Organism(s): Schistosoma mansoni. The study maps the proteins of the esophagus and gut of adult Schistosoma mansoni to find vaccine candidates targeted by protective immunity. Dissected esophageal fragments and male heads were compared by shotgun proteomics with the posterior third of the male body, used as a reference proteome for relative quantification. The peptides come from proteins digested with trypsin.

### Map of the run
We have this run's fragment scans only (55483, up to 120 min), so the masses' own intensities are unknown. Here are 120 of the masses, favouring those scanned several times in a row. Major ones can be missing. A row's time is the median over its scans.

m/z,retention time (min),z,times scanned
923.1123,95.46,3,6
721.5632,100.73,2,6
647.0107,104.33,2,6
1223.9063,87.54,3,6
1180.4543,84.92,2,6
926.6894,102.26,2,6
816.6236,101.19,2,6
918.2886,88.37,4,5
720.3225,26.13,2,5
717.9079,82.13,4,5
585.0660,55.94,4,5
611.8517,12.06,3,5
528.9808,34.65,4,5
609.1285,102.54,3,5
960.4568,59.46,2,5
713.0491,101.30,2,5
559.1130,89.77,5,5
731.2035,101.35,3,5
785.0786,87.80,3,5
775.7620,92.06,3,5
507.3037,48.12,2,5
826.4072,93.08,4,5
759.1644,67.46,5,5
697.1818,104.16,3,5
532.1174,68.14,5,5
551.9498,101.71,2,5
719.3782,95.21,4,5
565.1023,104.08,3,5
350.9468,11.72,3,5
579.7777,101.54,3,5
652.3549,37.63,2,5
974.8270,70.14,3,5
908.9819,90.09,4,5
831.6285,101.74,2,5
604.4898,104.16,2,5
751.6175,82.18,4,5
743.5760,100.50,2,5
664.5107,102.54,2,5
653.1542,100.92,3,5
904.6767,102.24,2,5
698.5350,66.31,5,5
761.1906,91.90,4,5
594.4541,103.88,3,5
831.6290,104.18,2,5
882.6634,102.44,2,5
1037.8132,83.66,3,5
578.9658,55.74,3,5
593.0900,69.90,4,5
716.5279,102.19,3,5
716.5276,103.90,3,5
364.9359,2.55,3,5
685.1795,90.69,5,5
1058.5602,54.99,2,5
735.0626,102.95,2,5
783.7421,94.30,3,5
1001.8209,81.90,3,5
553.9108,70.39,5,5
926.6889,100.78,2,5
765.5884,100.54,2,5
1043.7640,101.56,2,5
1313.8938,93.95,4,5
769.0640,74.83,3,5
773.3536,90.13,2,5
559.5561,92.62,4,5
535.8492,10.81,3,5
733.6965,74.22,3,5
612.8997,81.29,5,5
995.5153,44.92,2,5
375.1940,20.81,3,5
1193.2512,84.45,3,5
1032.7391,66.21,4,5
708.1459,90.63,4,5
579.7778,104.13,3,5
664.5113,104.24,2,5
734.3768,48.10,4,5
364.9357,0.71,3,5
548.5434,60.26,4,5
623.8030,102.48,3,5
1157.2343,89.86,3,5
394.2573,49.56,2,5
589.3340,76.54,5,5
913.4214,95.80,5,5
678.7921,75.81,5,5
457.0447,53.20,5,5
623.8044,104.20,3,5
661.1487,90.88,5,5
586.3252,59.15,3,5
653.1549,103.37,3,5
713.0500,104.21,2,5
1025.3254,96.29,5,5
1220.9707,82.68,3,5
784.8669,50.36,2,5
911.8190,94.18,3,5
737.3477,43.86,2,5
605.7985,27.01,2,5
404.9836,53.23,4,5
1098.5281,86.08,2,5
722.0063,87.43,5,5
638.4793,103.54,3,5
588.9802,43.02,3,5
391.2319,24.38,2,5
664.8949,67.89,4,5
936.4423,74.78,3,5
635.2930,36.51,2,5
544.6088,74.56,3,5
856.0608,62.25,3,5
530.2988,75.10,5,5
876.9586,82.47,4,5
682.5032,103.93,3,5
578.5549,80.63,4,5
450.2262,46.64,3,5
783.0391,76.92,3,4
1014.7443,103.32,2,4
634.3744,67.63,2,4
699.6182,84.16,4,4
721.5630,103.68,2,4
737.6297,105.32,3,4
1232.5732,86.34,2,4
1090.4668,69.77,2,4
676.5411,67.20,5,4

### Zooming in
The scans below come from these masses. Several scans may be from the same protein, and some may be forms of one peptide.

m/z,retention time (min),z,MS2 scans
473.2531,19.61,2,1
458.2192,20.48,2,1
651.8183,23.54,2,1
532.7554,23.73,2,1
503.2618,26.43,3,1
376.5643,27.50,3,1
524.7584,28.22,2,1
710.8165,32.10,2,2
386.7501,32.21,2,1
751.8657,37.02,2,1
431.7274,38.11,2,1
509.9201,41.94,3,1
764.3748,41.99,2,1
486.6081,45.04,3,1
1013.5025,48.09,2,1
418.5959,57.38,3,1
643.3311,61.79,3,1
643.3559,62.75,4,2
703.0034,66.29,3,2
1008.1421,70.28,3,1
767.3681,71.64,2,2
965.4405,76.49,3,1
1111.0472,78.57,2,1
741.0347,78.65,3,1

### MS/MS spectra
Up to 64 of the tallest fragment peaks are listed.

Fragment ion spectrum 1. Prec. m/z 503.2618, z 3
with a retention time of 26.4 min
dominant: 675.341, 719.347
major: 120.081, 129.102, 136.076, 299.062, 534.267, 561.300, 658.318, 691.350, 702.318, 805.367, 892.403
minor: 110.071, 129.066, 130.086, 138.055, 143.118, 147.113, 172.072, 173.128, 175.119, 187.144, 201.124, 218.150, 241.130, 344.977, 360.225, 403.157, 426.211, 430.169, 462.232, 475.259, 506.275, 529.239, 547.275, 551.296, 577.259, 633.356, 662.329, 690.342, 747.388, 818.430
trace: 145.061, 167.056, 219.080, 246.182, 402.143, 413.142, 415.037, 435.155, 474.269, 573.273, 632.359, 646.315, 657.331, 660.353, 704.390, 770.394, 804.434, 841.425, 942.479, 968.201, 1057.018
Fragment annotation: 147.113 -> y1 | 246.182 -> y2 | 360.225 -> y3 | 474.269 -> y4 | 561.300 -> y5 | 675.341 -> y6 | 534.267 -> b4 | 662.329 -> b5 | 719.347 -> b6 | 129.102 -> y1-H2O | 130.086 -> y1-NH3 | 657.331 -> y6-H2O | 658.318 -> y6-NH3 | 241.130 -> b2-NH3 | 702.318 -> b6-NH3 | 506.275 -> a4 | 691.350 -> a6 | 430.169 -> int. NSNN | 120.081 -> Imm-F
Possible identities: {"TRFEQGINSNNVK at M+1": "99%"}
From: Putative cortactin (A0A3Q0KVC0)

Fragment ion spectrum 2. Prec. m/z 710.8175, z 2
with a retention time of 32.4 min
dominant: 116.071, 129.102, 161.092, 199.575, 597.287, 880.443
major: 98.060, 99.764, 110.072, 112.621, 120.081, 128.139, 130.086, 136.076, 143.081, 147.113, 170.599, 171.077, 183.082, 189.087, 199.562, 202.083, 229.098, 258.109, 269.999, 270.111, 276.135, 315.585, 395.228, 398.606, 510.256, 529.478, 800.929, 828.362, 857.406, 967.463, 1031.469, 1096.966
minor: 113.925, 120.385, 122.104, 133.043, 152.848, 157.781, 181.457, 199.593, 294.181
Fragment annotation: 147.113 -> y1 | 294.181 -> y2 | 395.228 -> y3 | 510.256 -> y4 | 597.287 -> y5 | 857.406 -> y7 | 1031.469 -> y9 | 189.087 -> b2 | 129.102 -> y1-H2O | 130.086 -> y1-NH3 | 880.443 -> y8-CH4SO | 171.077 -> b2-H2O | 258.109 -> b3-H2O | 161.092 -> a2 | 120.081 -> Imm-F
Possible identities: {"STSNSSM[+15.9949]LSDTFK": "99%"}
From: Putative cortactin (A0A3Q0KVC0)

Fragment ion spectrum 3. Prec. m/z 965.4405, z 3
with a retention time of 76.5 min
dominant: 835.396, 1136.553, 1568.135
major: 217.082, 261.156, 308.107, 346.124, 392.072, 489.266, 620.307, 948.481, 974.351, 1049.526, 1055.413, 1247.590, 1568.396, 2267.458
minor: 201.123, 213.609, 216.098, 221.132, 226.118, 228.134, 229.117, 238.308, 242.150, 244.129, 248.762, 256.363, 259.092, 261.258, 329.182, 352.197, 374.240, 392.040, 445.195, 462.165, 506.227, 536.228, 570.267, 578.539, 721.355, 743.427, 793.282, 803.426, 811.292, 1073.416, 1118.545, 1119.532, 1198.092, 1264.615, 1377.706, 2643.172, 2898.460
Fragment annotation: 261.156 -> y2 | 374.240 -> y3 | 489.266 -> y4 | 620.307 -> y5 | 721.355 -> y6 | 835.396 -> y7 | 948.481 -> y8 | 1049.526 -> y9 | 1136.553 -> y10 | 1264.615 -> y11 | 1377.706 -> y12 | 308.107 -> b2 | 811.292 -> b7 | 974.351 -> b8 | 1073.416 -> b9 | 244.129 -> y2-NH3 | 1118.545 -> y10-H2O | 1119.532 -> y10-NH3 | 1247.590 -> y11-NH3 | 793.282 -> b7-H2O | 1055.413 -> b9-H2O | 201.123 -> int. EV-CO | 216.098 -> int. QS | 217.082 -> int. ES | 228.134 -> int. LN | 229.117 -> int. EV | 242.150 -> int. LQ | 259.092 -> int. EE | 329.182 -> int. LQS | 346.124 -> int. SEE | 445.195 -> int. VSEE | 462.165 -> int. NTMD
Possible identities: {"FC[+57.0215]TESGEYVSEEVLQSTLNTMDINK": "99%"}
From: Glycerol-3-phosphate dehydrogenase (A0A3Q0KKE9)

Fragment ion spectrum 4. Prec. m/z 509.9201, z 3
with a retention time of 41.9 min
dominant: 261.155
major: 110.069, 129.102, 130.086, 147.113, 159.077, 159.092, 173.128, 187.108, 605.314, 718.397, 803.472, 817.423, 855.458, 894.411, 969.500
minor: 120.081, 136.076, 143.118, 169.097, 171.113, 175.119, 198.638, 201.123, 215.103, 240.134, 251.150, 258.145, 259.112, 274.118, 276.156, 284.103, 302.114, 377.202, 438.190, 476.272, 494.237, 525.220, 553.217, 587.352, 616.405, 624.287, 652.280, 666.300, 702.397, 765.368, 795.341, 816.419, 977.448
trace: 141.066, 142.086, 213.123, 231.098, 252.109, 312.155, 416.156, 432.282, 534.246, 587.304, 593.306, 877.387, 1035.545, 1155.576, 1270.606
Fragment annotation: 147.113 -> y1 | 276.156 -> y2 | 377.202 -> y3 | 476.272 -> y4 | 605.314 -> y5 | 718.397 -> y6 | 855.458 -> y7 | 969.500 -> y8 | 1155.576 -> y9 | 1270.606 -> y10 | 159.077 -> b2 | 258.145 -> b3 | 129.102 -> y1-H2O | 130.086 -> y1-NH3 | 587.304 -> y5-H2O | 141.066 -> b2-H2O | 240.134 -> b3-H2O | 416.156 -> int. DWN | 438.190 -> int. WNH | 494.237 -> int. NHIE | 553.217 -> int. DWNH | 110.069 -> Imm-H | 159.092 -> Imm-W
Possible identities: {"SAVDWNHIEVTEK": "99%"}
From: Putative cortactin (A0A3Q0KVC0)

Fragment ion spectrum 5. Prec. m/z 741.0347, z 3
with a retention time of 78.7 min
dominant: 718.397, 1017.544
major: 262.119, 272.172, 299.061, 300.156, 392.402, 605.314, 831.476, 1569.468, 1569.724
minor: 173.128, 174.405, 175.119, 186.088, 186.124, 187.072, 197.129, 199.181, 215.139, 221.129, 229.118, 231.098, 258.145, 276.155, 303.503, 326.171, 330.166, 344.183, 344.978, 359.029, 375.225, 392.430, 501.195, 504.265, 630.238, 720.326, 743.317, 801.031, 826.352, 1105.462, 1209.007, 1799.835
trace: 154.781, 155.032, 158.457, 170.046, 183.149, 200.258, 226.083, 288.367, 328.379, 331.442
Fragment annotation: 276.155 -> y2 | 375.225 -> y3 | 504.265 -> y4 | 605.314 -> y5 | 718.397 -> y6 | 831.476 -> y7 | 1017.544 -> y9 | 501.195 -> b5 | 630.238 -> b6 | 743.317 -> b7 | 1105.462 -> b10 | 258.145 -> y2-H2O | 826.352 -> b8-H2O | 187.072 -> int. GE | 197.129 -> int. LT-H2O | 215.139 -> int. LT | 229.118 -> int. EV | 231.098 -> int. TE | 262.119 -> int. FN | 300.156 -> int. GEI | 326.171 -> int. ELT-H2O | 330.166 -> int. TEV | 344.183 -> int. ELT
Possible identities: {"AAENDELTFNVGEIITEVEK": "99%"}
From: Putative cortactin (A0A3Q0KVC0)

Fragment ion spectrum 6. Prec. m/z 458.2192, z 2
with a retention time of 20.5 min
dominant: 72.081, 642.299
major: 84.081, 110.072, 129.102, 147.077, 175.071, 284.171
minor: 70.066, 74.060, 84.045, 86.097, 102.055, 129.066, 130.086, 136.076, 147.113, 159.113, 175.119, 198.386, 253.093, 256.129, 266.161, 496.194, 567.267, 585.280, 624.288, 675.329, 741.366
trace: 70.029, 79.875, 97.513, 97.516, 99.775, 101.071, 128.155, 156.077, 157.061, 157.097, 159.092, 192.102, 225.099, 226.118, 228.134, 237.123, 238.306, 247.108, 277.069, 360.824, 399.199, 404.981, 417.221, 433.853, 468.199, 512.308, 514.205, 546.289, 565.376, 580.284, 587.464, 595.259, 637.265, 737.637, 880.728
Fragment annotation: 147.113 -> y1 | 284.171 -> y2 | 399.199 -> y3 | 585.280 -> y4 | 642.299 -> y5 | 741.366 -> y6 | 175.071 -> b2 | 129.102 -> y1-H2O | 130.086 -> y1-NH3 | 266.161 -> y2-H2O | 567.267 -> y4-H2O | 624.288 -> y5-H2O | 157.061 -> b2-H2O | 256.129 -> b3-H2O | 147.077 -> a2 | 157.097 -> int. VG | 225.099 -> int. DH-CO | 253.093 -> int. DH | 496.194 -> int. GWDH | 72.081 -> Imm-V | 84.081 -> Imm-K-NH3 | 110.072 -> Imm-H | 159.092 -> Imm-W
Possible identities: {"SSVGWDHK": "99%"}
From: Putative cortactin (A0A3Q0KVC0)

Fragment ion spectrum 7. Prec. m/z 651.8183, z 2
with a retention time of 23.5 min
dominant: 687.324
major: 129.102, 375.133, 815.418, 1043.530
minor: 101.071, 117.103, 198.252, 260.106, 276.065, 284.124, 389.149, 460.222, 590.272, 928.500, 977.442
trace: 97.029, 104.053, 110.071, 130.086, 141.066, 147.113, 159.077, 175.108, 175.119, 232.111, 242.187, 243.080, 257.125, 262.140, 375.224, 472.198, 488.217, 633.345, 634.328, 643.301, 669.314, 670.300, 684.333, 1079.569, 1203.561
Fragment annotation: 175.119 -> y1 | 590.272 -> y5 | 687.324 -> y6 | 815.418 -> y7 | 928.500 -> y8 | 1043.530 -> y9 | 1203.561 -> y10 | 260.106 -> b2 | 375.133 -> b3 | 488.217 -> b4 | 472.198 -> y4-NH3 | 669.314 -> y6-H2O | 670.300 -> y6-NH3 | 232.111 -> a2 | 460.222 -> a4 | 643.301 -> prec-NH3²⁺ | 141.066 -> int. TG-H2O | 159.077 -> int. TG | 242.187 -> int. LK | 276.065 -> int. C[+57.0215]D | 389.149 -> int. C[+57.0215]DL
Possible identities: {"VC[+57.0215]DLKPTGPC[+57.0215]R": "99%"}
From: Glycerol-3-phosphate dehydrogenase (A0A3Q0KKE9)

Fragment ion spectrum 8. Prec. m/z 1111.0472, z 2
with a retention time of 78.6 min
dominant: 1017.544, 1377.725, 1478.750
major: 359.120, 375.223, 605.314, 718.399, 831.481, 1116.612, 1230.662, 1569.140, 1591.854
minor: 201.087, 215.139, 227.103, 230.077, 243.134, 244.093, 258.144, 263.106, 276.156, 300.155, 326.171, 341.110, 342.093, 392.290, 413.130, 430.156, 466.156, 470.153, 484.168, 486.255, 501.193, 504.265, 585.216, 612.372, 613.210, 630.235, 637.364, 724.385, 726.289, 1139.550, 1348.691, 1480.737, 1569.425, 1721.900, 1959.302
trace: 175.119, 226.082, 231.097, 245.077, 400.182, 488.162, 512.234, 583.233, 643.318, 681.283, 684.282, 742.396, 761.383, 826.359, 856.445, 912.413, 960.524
Same neutral mass as scan 5, at another charge and at about the same time. The peaks in common include that scan's b6, y2, y3, y4, y5, y6, y7 and y9.
Fragment annotation: 276.156 -> y2 | 375.223 -> y3 | 504.265 -> y4 | 605.314 -> y5 | 718.399 -> y6 | 831.481 -> y7 | 960.524 -> y8 | 1017.544 -> y9 | 1116.612 -> y10 | 1230.662 -> y11 | 1377.725 -> y12 | 1591.854 -> y14 | 501.193 -> b5 | 630.235 -> b6 | 258.144 -> y2-H2O | 486.255 -> y4-H2O | 484.168 -> b5-NH3 | 613.210 -> b6-NH3 | 726.289 -> b7-NH3 | 826.359 -> b8-H2O | 201.087 -> int. AE | 215.139 -> int. LT | 226.082 -> int. EN-H2O | 230.077 -> int. ND | 231.097 -> int. TE | 243.134 -> int. EL | 244.093 -> int. EN | 245.077 -> int. DE | 300.155 -> int. GEI | 341.110 -> int. END-H2O | 359.120 -> int. END | 400.182 -> int. NVGE | 430.156 -> int. AEND | 488.162 -> int. ENDE
Possible identities: {"AAENDELTFNVGEIITEVEK": "99%"}
From: Putative cortactin (A0A3Q0KVC0)

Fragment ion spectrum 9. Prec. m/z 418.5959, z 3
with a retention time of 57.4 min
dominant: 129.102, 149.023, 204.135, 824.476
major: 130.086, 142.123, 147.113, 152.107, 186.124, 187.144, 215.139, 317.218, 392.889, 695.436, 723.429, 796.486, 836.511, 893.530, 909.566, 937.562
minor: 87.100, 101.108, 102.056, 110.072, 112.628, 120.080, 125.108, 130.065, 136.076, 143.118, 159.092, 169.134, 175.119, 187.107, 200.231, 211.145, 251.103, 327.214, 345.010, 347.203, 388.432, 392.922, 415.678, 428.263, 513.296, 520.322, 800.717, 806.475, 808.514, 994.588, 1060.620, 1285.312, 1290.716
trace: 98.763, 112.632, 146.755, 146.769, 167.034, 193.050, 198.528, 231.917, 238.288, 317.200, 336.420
Fragment annotation: 147.113 -> y1 | 204.135 -> y2 | 317.218 -> y3 | 520.322 -> y9²⁺ | 215.139 -> b2 | 824.476 -> b7 | 937.562 -> b8 | 129.102 -> y1-H2O | 130.086 -> y1-NH3 | 186.124 -> y2-H2O | 187.107 -> y2-NH3 | 187.144 -> a2 | 796.486 -> a7 | 909.566 -> a8 | 327.214 -> int. GLR | 428.263 -> int. TGLR | 513.296 -> int. GLRW | 101.108 -> Imm-K | 159.092 -> Imm-W
Possible identities: {"LTGLRWPILGK": "98%"}
From: Glycerol-3-phosphate dehydrogenase (A0A3Q0KKE9)

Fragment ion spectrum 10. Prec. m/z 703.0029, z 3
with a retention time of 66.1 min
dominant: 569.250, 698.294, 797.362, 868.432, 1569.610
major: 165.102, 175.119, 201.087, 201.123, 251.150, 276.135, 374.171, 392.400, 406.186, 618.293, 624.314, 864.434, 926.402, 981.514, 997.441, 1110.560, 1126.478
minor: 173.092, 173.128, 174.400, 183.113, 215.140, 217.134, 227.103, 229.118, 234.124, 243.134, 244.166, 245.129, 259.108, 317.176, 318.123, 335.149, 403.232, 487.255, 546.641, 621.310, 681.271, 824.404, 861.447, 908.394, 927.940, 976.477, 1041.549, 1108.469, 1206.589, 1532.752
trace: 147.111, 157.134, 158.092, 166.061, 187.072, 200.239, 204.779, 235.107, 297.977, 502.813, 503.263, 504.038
Fragment annotation: 175.119 -> y1 | 335.149 -> y2 | 406.186 -> y3 | 569.250 -> y4 | 698.294 -> y5 | 797.362 -> y6 | 926.402 -> y7 | 997.441 -> y8 | 1126.478 -> y9 | 251.150 -> b2 | 624.314 -> b5 | 868.432 -> b7 | 981.514 -> b8 | 1110.560 -> b9 | 158.092 -> y1-NH3 | 318.123 -> y2-NH3 | 681.271 -> y5-NH3 | 908.394 -> y7-H2O | 1108.469 -> y9-H2O | 173.092 -> int. EA-CO | 201.087 -> int. EA | 201.123 -> int. EV-CO | 215.140 -> int. IE-CO | 217.134 -> int. FP-CO | 227.103 -> int. PE | 229.118 -> int. EV | 235.107 -> int. YA | 243.134 -> int. IE | 245.129 -> int. FP | 374.171 -> int. PEF | 487.255 -> int. PFIE | 618.293 -> int. PEFPF
Possible identities: {"LHPEFPFIEAEVEYAC[+57.0215]R": "99%"}
From: Glycerol-3-phosphate dehydrogenase (A0A3Q0KKE9)

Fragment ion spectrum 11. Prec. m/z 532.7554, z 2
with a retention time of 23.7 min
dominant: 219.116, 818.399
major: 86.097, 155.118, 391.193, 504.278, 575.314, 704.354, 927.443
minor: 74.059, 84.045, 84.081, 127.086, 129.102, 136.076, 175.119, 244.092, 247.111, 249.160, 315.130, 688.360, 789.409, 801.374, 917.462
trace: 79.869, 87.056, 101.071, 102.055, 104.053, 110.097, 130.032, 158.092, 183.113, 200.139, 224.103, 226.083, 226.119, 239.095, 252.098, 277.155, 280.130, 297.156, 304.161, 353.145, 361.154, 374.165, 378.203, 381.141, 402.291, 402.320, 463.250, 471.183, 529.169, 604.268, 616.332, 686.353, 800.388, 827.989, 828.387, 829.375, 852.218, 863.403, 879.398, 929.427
Fragment annotation: 175.119 -> y1 | 304.161 -> y2 | 391.193 -> y3 | 504.278 -> y4 | 575.314 -> y5 | 704.354 -> y6 | 818.399 -> y7 | 917.462 -> y8 | 247.111 -> b2 | 361.154 -> b3 | 158.092 -> y1-NH3 | 374.165 -> y3-NH3 | 686.353 -> y6-H2O | 800.388 -> y7-H2O | 801.374 -> y7-NH3 | 183.113 -> b2-CH4SO | 297.156 -> b3-CH4SO | 219.116 -> a2 | 226.083 -> int. NE-H2O | 244.092 -> int. NE | 315.130 -> int. NEA | 84.045 -> Imm-E-H2O | 86.097 -> Imm-L/I | 87.056 -> Imm-N | 102.055 -> Imm-E | 104.053 -> Imm-M
Possible identities: {"M[+15.9949]VNEALSER": "99%"}
From: Glycerol-3-phosphate dehydrogenase (A0A3Q0KKE9)

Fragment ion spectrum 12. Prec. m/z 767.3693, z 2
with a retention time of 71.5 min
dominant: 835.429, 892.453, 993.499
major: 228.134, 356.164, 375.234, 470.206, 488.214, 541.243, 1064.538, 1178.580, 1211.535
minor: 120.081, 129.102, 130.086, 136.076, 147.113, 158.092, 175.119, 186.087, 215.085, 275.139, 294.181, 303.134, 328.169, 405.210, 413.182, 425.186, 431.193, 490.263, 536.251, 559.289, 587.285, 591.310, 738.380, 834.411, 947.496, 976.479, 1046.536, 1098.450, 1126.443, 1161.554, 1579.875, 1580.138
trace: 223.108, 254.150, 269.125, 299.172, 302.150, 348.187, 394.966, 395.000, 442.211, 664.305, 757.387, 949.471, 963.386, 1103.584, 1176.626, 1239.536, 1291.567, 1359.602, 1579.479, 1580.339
Fragment annotation: 175.119 -> y1 | 375.234 -> y3 | 490.263 -> y4 | 591.310 -> y5 | 738.380 -> y6 | 835.429 -> y7 | 892.453 -> y8 | 993.499 -> y9 | 1064.538 -> y10 | 1178.580 -> y11 | 356.164 -> b3 | 470.206 -> b4 | 541.243 -> b5 | 158.092 -> y1-NH3 | 976.479 -> y9-NH3 | 1161.554 -> y11-NH3 | 215.085 -> a2 | 328.169 -> a3 | 442.211 -> a4 | 186.087 -> int. NA | 228.134 -> int. IN | 299.172 -> int. INA | 302.150 -> int. GPF | 120.081 -> Imm-F
Possible identities: {"C[+39.9949]VINATGPFTDSIR": "70%"}
From: Glycerol-3-phosphate dehydrogenase (A0A3Q0KKE9), if the peptide is right

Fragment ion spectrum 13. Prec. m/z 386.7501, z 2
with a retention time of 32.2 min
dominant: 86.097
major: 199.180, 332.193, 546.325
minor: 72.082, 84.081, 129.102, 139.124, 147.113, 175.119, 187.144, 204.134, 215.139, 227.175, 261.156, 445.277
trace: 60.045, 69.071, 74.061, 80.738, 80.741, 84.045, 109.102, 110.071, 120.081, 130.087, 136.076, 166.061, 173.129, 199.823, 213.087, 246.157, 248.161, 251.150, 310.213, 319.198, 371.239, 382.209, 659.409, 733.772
Fragment annotation: 147.113 -> y1 | 204.134 -> y2 | 261.156 -> y3 | 332.193 -> y4 | 445.277 -> y5 | 546.325 -> y6 | 659.409 -> y7 | 227.175 -> b2 | 129.102 -> y1-H2O | 130.087 -> y1-NH3 | 310.213 -> b3-H2O | 199.180 -> a2 | 187.144 -> int. IT-CO | 215.139 -> int. IT | 74.061 -> Imm-T | 84.081 -> Imm-K-NH3 | 86.097 -> Imm-L/I
Possible identities: {"LITIAGGK": "99%"}
From: Glycerol-3-phosphate dehydrogenase (A0A3Q0KKE9)

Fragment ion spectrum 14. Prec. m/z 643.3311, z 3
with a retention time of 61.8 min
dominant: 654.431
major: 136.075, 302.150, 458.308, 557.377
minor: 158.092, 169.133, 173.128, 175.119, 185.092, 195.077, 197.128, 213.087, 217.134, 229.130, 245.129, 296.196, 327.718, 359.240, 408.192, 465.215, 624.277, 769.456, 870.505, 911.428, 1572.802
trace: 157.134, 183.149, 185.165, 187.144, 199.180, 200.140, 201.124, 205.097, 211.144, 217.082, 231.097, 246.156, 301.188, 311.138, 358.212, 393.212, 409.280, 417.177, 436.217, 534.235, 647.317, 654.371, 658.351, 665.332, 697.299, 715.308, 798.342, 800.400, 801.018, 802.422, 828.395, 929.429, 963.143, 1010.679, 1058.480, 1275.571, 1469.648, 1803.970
Fragment annotation: 175.119 -> y1 | 246.156 -> y2 | 359.240 -> y3 | 458.308 -> y4 | 557.377 -> y5 | 654.431 -> y6 | 327.718 -> y6²⁺ | 769.456 -> y7 | 870.505 -> y8 | 211.144 -> b2 | 358.212 -> b3 | 665.332 -> b6 | 828.395 -> b7 | 1058.480 -> b9 | 158.092 -> y1-NH3 | 229.130 -> y2-NH3 | 647.317 -> b6-H2O | 911.428 -> b8-H2O | 183.149 -> a2 | 800.400 -> a7 | 169.133 -> int. PV-CO | 185.092 -> int. DP-CO | 197.128 -> int. PV | 213.087 -> int. DP | 217.082 -> int. TD | 217.134 -> int. PF-CO | 231.097 -> int. TE | 245.129 -> int. PF | 296.196 -> int. PVV | 311.138 -> int. FY | 408.192 -> int. PFY | 409.280 -> int. PVVI | 465.215 -> int. PFYG | 715.308 -> int. PFYGSY | 136.075 -> Imm-Y
Possible identities: {"IPFYGSYTETDPVVIAR": "99%"}
From: Signal recognition particle 54 kDa protein (G4VKV4)

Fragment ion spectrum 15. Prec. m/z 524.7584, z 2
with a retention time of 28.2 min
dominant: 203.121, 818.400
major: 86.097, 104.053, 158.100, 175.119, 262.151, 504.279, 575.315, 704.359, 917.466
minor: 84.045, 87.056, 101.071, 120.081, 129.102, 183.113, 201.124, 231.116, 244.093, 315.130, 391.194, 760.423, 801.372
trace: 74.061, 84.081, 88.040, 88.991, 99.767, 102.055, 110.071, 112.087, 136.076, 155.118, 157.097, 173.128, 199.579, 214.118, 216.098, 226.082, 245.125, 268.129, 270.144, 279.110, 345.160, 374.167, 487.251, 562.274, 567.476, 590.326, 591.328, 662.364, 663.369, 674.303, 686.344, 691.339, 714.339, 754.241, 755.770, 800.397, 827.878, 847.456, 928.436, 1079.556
Relative to scan 11, the neutral mass is about 15.99 Da lighter. Recurring here: scan 11's y1, y3, y4, y5, y6, y7 and y8. Moved by the same mass: that scan's b2 to 231.116, b3 to 345.160.
Fragment annotation: 175.119 -> y1 | 391.194 -> y3 | 504.279 -> y4 | 575.315 -> y5 | 704.359 -> y6 | 818.400 -> y7 | 917.466 -> y8 | 231.116 -> b2 | 345.160 -> b3 | 374.167 -> y3-NH3 | 487.251 -> y4-NH3 | 686.344 -> y6-H2O | 800.397 -> y7-H2O | 801.372 -> y7-NH3 | 203.121 -> a2 | 173.128 -> int. LS-CO | 183.113 -> int. LS-H2O | 201.124 -> int. LS | 214.118 -> int. VN | 216.098 -> int. NE-CO | 226.082 -> int. NE-H2O | 244.093 -> int. NE | 315.130 -> int. NEA | 84.045 -> Imm-E-H2O | 86.097 -> Imm-L/I | 87.056 -> Imm-N | 102.055 -> Imm-E | 104.053 -> Imm-M | 112.087 -> Imm-R-NH3
Possible identities: {"MVNEALSER": "98%"}
From: Glycerol-3-phosphate dehydrogenase (A0A3Q0KKE9)

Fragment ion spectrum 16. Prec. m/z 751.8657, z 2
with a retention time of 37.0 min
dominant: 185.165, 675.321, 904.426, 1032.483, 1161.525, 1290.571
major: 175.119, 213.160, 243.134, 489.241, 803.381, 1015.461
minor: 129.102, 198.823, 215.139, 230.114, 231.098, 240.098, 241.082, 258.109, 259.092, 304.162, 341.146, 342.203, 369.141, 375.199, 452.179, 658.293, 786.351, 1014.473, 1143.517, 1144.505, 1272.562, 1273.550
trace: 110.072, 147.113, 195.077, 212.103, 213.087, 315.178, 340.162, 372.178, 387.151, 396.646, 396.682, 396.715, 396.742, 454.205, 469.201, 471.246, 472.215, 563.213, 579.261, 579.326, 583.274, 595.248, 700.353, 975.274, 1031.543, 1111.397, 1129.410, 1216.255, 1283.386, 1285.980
Fragment annotation: 175.119 -> y1 | 304.162 -> y2 | 375.199 -> y3 | 489.241 -> y4 | 675.321 -> y5 | 803.381 -> y6 | 904.426 -> y7 | 1032.483 -> y8 | 1161.525 -> y9 | 1290.571 -> y10 | 213.160 -> b2 | 342.203 -> b3 | 471.246 -> b4 | 700.353 -> b6 | 472.215 -> y4-NH3 | 658.293 -> y5-NH3 | 786.351 -> y6-NH3 | 1015.461 -> y8-NH3 | 1143.517 -> y9-H2O | 1144.505 -> y9-NH3 | 1272.562 -> y10-H2O | 1273.550 -> y10-NH3 | 185.165 -> a2 | 212.103 -> int. QT-H2O | 215.139 -> int. LE-CO | 230.114 -> int. QT | 231.098 -> int. EE-CO | 240.098 -> int. EQ-H2O | 241.082 -> int. EE-H2O | 243.134 -> int. LE | 258.109 -> int. EQ | 259.092 -> int. EE | 369.141 -> int. EEQ-H2O | 372.178 -> int. LEE | 387.151 -> int. EEQ
Possible identities: {"VLEEQTQWNAER": "99%"}
From: Putative cortactin (A0A3Q0KVC0)

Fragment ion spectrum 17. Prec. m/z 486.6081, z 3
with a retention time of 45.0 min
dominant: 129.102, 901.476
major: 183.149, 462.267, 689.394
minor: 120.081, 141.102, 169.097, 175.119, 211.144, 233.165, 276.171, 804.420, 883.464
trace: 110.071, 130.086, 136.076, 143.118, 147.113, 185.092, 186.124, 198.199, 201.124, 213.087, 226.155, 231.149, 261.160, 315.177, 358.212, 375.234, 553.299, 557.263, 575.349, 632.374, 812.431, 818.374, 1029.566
Fragment annotation: 175.119 -> y1 | 375.234 -> y3 | 462.267 -> y4 | 575.349 -> y5 | 632.374 -> y6 | 689.394 -> y7 | 804.420 -> y8 | 901.476 -> y9 | 1029.566 -> y10 | 169.097 -> b2 | 883.464 -> b9 | 358.212 -> y3-NH3 | 141.102 -> a2 | 183.149 -> int. PI-CO | 185.092 -> int. PD-CO | 201.124 -> int. LS | 211.144 -> int. PI | 213.087 -> int. PD | 226.155 -> int. KP | 233.165 -> int. IF-CO | 261.160 -> int. IF | 276.171 -> int. FK | 120.081 -> Imm-F
Possible identities: {"APIFKPDGGLSSIR": "99%"}
From: Putative cortactin (A0A3Q0KVC0)

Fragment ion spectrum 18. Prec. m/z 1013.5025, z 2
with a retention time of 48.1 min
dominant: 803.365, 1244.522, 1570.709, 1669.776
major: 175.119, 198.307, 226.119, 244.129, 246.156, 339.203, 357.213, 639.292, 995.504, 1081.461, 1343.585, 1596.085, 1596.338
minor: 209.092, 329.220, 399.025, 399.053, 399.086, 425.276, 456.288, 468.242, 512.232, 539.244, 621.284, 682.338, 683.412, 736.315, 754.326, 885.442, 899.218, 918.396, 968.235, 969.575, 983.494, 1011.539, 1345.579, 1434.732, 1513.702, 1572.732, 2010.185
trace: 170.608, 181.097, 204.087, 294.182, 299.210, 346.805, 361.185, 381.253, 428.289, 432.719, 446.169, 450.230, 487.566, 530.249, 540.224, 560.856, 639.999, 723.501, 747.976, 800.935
Fragment annotation: 175.119 -> y1 | 246.156 -> y2 | 361.185 -> y3 | 803.365 -> y7 | 918.396 -> y8 | 1081.461 -> y9 | 1244.522 -> y10 | 1343.585 -> y11 | 1513.702 -> y13 | 1570.709 -> y14 | 1669.776 -> y15 | 244.129 -> b2 | 357.213 -> b3 | 456.288 -> b4 | 683.412 -> b7 | 226.119 -> b2-H2O | 339.203 -> b3-H2O | 329.220 -> a3 | 428.289 -> a4
Possible identities: {"DKLVGGLVYYDGQQEDAR": "99%"}
From: Glycerol-3-phosphate dehydrogenase (A0A3Q0KKE9)

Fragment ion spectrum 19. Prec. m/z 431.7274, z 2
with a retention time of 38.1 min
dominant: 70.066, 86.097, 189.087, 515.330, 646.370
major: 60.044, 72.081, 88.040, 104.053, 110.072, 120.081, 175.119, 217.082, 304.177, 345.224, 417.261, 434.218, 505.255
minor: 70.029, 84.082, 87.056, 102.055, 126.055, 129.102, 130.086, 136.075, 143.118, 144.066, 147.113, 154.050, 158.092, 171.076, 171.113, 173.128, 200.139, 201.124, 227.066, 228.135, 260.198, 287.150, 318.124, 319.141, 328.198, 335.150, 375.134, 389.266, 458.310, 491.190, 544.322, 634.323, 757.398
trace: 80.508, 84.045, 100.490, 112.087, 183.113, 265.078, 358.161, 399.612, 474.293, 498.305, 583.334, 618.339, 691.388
Fragment annotation: 175.119 -> y1 | 345.224 -> y3 | 458.310 -> y4 | 515.330 -> y5 | 646.370 -> y6 | 217.082 -> b2 | 158.092 -> y1-NH3 | 328.198 -> y3-NH3 | 498.305 -> y5-NH3 | 757.398 -> y7-H2O | 60.044 -> a1 | 189.087 -> a2 | 143.118 -> int. GL-CO | 171.113 -> int. GL | 228.135 -> int. GLG | 84.045 -> Imm-E-H2O | 86.097 -> Imm-L/I | 102.055 -> Imm-E | 104.053 -> Imm-M | 112.087 -> Imm-R-NH3
Possible identities: {"SEMGLGLR": "99%"}
From: Glycerol-3-phosphate dehydrogenase (A0A3Q0KKE9)

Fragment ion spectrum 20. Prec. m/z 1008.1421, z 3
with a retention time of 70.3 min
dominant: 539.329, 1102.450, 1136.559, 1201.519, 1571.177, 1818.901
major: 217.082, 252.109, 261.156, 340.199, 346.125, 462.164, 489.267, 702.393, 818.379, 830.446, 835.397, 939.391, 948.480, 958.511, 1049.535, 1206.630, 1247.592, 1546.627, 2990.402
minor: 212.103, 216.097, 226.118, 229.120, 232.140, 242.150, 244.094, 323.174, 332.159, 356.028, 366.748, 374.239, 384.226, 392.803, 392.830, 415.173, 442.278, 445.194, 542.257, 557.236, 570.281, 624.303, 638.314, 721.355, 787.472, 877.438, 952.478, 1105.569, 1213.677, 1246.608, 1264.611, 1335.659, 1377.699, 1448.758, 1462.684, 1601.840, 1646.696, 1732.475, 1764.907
Compared with scan 3, the neutral mass is about 128.10 Da heavier. Shared peaks include scan 3's y4, y6, y7, y8, y9, y10, y11 and y12. Moved by the same mass: that scan's b7 to 939.391 (b8 here), b8 to 1102.450 (b9 here), b9 to 1201.519 (b10 here).
Fragment annotation: 261.156 -> y2 | 374.239 -> y3 | 489.267 -> y4 | 721.355 -> y6 | 835.397 -> y7 | 948.480 -> y8 | 1049.535 -> y9 | 1136.559 -> y10 | 1264.611 -> y11 | 1377.699 -> y12 | 939.391 -> b8 | 1102.450 -> b9 | 1201.519 -> b10 | 1546.627 -> b13 | 818.379 -> y7-NH3 | 1246.608 -> y11-H2O | 1247.592 -> y11-NH3 | 624.303 -> y11-NH3²⁺ | 952.478 -> y17-NH3²⁺ | 216.097 -> int. QS | 217.082 -> int. ES | 229.120 -> int. EV | 242.150 -> int. LQ | 346.125 -> int. SEE | 445.194 -> int. VSEE | 462.164 -> int. NTMD
Possible identities: {"KFC[+57.0215]TESGEYVSEEVLQSTLNTMDINK": "99%"}
From: Glycerol-3-phosphate dehydrogenase (A0A3Q0KKE9)

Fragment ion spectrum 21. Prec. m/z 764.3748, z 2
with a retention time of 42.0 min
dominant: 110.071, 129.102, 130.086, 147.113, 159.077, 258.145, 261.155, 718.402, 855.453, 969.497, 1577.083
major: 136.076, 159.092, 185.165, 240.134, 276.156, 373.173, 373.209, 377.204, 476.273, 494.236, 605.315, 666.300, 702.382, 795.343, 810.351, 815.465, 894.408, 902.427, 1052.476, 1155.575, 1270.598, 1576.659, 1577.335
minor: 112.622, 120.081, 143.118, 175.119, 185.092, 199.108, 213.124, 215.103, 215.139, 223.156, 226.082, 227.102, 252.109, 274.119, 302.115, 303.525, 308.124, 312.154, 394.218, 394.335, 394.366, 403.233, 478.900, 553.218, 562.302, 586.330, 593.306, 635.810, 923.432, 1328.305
The same neutral mass as scan 4, in a different charge state and at about the same time. The peaks in common include that scan's y3, y4, y5, y6, y7, y8, y9 and y10.
Fragment annotation: 147.113 -> y1 | 276.156 -> y2 | 377.204 -> y3 | 476.273 -> y4 | 605.315 -> y5 | 718.402 -> y6 | 855.453 -> y7 | 969.497 -> y8 | 1155.575 -> y9 | 1270.598 -> y10 | 635.810 -> y10²⁺ | 159.077 -> b2 | 258.145 -> b3 | 373.173 -> b4 | 810.351 -> b7 | 923.432 -> b8 | 1052.476 -> b9 | 129.102 -> y1-H2O | 130.086 -> y1-NH3 | 240.134 -> b3-H2O | 215.103 -> int. VD | 252.109 -> int. NH | 274.119 -> int. DW-CO | 302.115 -> int. DW | 494.236 -> int. NHIE | 553.218 -> int. DWNH | 110.071 -> Imm-H | 159.092 -> Imm-W
Possible identities: {"SAVDWNHIEVTEK": "99%"}
From: Putative cortactin (A0A3Q0KVC0)

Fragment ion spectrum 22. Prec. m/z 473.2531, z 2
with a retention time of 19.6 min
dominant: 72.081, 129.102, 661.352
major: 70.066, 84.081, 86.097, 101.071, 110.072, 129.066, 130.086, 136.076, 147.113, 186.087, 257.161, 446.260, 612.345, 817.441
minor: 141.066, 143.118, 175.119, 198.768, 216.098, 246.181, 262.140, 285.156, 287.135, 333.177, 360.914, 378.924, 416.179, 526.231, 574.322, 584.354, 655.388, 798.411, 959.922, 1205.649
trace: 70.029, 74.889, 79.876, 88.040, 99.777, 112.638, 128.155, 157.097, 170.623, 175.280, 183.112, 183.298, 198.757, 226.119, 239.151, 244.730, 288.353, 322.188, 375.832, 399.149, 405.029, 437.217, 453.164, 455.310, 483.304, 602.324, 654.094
Fragment annotation: 147.113 -> y1 | 246.181 -> y2 | 446.260 -> y4 | 574.322 -> y5 | 661.352 -> y6 | 817.441 -> y8 | 129.066 -> b2 | 186.087 -> b3 | 285.156 -> b4 | 129.102 -> y1-H2O | 130.086 -> y1-NH3 | 101.071 -> a2 | 257.161 -> a4 | 157.097 -> int. GV | 216.098 -> int. SQ | 287.135 -> int. SQA | 416.179 -> int. SQAE | 72.081 -> Imm-V | 84.081 -> Imm-K-NH3
Possible identities: {"GAGVSQAEVK": "99%"}
From: Signal recognition particle 54 kDa protein (G4VKV4)

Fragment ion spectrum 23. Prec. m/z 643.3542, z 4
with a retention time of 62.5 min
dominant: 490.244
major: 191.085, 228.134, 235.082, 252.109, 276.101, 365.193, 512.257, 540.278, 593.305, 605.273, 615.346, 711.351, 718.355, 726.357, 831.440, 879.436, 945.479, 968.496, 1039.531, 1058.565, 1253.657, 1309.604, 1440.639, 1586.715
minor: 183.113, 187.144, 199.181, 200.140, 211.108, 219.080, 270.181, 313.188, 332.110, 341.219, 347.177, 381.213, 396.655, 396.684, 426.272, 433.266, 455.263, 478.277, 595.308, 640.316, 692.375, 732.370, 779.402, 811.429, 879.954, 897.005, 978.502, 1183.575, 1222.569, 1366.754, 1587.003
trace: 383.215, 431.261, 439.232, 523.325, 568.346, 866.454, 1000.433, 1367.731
Fragment annotation: 439.232 -> y3 | 540.278 -> y4 | 726.357 -> y5 | 968.496 -> y8 | 1039.531 -> y9 | 1253.657 -> y11 | 1366.754 -> y12 | 252.109 -> b2 | 365.193 -> b3 | 478.277 -> b4 | 593.305 -> b5 | 692.375 -> b6 | 779.402 -> b7 | 235.082 -> b2-NH3 | 945.479 -> b9-H2O | 313.188 -> int. PSK | 426.272 -> int. PSKL
Possible identities: {"NHIIDVSPSKLITIAGGKWTTYR": "90%"}
From: Glycerol-3-phosphate dehydrogenase (A0A3Q0KKE9)
Further peaks fit a co-eluting peptide: RLFQENSWLRDELAVAQEAHR, 4+, precursor 642.83. Ions: 383.215 -> y3 | 512.257 -> y4 | 640.316 -> y5 | 711.351 -> y6

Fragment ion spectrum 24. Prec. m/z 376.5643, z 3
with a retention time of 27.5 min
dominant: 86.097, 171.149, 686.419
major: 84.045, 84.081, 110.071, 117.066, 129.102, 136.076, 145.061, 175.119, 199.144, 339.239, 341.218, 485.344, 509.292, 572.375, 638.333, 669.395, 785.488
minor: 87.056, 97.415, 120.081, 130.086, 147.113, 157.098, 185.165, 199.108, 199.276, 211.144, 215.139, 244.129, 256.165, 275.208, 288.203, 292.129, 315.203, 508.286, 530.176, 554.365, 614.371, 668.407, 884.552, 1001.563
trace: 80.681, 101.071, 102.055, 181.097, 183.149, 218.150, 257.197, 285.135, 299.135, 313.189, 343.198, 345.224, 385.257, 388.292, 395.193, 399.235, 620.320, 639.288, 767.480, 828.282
Fragment annotation: 147.113 -> y1 | 275.208 -> y2 | 388.292 -> y3 | 485.344 -> y4 | 572.375 -> y5 | 686.419 -> y6 | 785.488 -> y7 | 884.552 -> y8 | 145.061 -> b2 | 244.129 -> b3 | 343.198 -> b4 | 129.102 -> y1-H2O | 130.086 -> y1-NH3 | 257.197 -> y2-H2O | 554.365 -> y5-H2O | 668.407 -> y6-H2O | 669.395 -> y6-NH3 | 767.480 -> y7-H2O | 117.066 -> a2 | 315.203 -> a4 | 157.098 -> int. GV | 171.149 -> int. VV-CO | 183.149 -> int. PL-CO | 199.144 -> int. VV | 211.144 -> int. PL | 256.165 -> int. GVV | 299.135 -> int. NSP | 313.189 -> int. VVN | 339.239 -> int. PLK | 84.081 -> Imm-K-NH3 | 86.097 -> Imm-L/I | 87.056 -> Imm-N
Possible identities: {"SGVVVNSPLKK": "99%"}
From: Glycerol-3-phosphate dehydrogenase (A0A3Q0KKE9)

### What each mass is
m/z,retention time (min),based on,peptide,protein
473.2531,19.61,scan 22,GAGVSQAEVK,Signal recognition particle 54 kDa protein (G4VKV4)
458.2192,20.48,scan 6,SSVGWDHK,Putative cortactin (A0A3Q0KVC0)
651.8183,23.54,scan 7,VC[+57.0215]DLKPTGPC[+57.0215]R,Glycerol-3-phosphate dehydrogenase (A0A3Q0KKE9)
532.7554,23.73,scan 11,M[+15.9949]VNEALSER,Glycerol-3-phosphate dehydrogenase (A0A3Q0KKE9)
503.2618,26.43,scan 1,TRFEQGINSNNVK at M+1,Putative cortactin (A0A3Q0KVC0)
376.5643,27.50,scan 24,SGVVVNSPLKK,Glycerol-3-phosphate dehydrogenase (A0A3Q0KKE9)
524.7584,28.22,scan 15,MVNEALSER,Glycerol-3-phosphate dehydrogenase (A0A3Q0KKE9)
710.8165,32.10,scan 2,STSNSSM[+15.9949]LSDTFK,Putative cortactin (A0A3Q0KVC0)
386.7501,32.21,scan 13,LITIAGGK,Glycerol-3-phosphate dehydrogenase (A0A3Q0KKE9)
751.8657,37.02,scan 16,VLEEQTQWNAER,Putative cortactin (A0A3Q0KVC0)
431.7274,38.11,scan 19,SEMGLGLR,Glycerol-3-phosphate dehydrogenase (A0A3Q0KKE9)
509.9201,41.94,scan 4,SAVDWNHIEVTEK,Putative cortactin (A0A3Q0KVC0)
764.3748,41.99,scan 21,SAVDWNHIEVTEK,Putative cortactin (A0A3Q0KVC0)
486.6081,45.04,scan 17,APIFKPDGGLSSIR,Putative cortactin (A0A3Q0KVC0)
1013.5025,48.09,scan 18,DKLVGGLVYYDGQQEDAR,Glycerol-3-phosphate dehydrogenase (A0A3Q0KKE9)
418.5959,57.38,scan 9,LTGLRWPILGK,Glycerol-3-phosphate dehydrogenase (A0A3Q0KKE9)
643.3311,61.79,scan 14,IPFYGSYTETDPVVIAR,Signal recognition particle 54 kDa protein (G4VKV4)
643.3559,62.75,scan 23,NHIIDVSPSKLITIAGGKWTTYR,Glycerol-3-phosphate dehydrogenase (A0A3Q0KKE9)
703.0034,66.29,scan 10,LHPEFPFIEAEVEYAC[+57.0215]R,Glycerol-3-phosphate dehydrogenase (A0A3Q0KKE9)
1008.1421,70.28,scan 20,KFC[+57.0215]TESGEYVSEEVLQSTLNTMDINK,Glycerol-3-phosphate dehydrogenase (A0A3Q0KKE9)
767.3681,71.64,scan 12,C[+39.9949]VINATGPFTDSIR (uncertain),"Glycerol-3-phosphate dehydrogenase (A0A3Q0KKE9), if the peptide is right"
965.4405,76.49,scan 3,FC[+57.0215]TESGEYVSEEVLQSTLNTMDINK,Glycerol-3-phosphate dehydrogenase (A0A3Q0KKE9)
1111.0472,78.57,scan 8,AAENDELTFNVGEIITEVEK,Putative cortactin (A0A3Q0KVC0)
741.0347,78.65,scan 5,AAENDELTFNVGEIITEVEK,Putative cortactin (A0A3Q0KVC0)

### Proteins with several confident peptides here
- Scans 1, 2, 4, 5, 6, 8, 16, 17 and 21: 7 peptides of Putative cortactin (A0A3Q0KVC0). These scans cover residues 84-96, 121-128, 214-240, 252-263, 291-303 and 414-433 of its 458 residues.
- Scans 3, 7, 9, 10, 11, 13, 15, 18, 19, 20, 23 and 24: 11 peptides of Glycerol-3-phosphate dehydrogenase (A0A3Q0KKE9). These scans cover residues 141-149, 215-232, 437-459, 472-482, 533-543, 545-561, 620-627, 666-691 and 709-719 of its 735 residues. Scan 12 may belong here too.
- Scans 14 and 22: 2 peptides of Signal recognition particle 54 kDa protein (G4VKV4). These scans cover residues 157-173 and 407-416 of its 538 residues.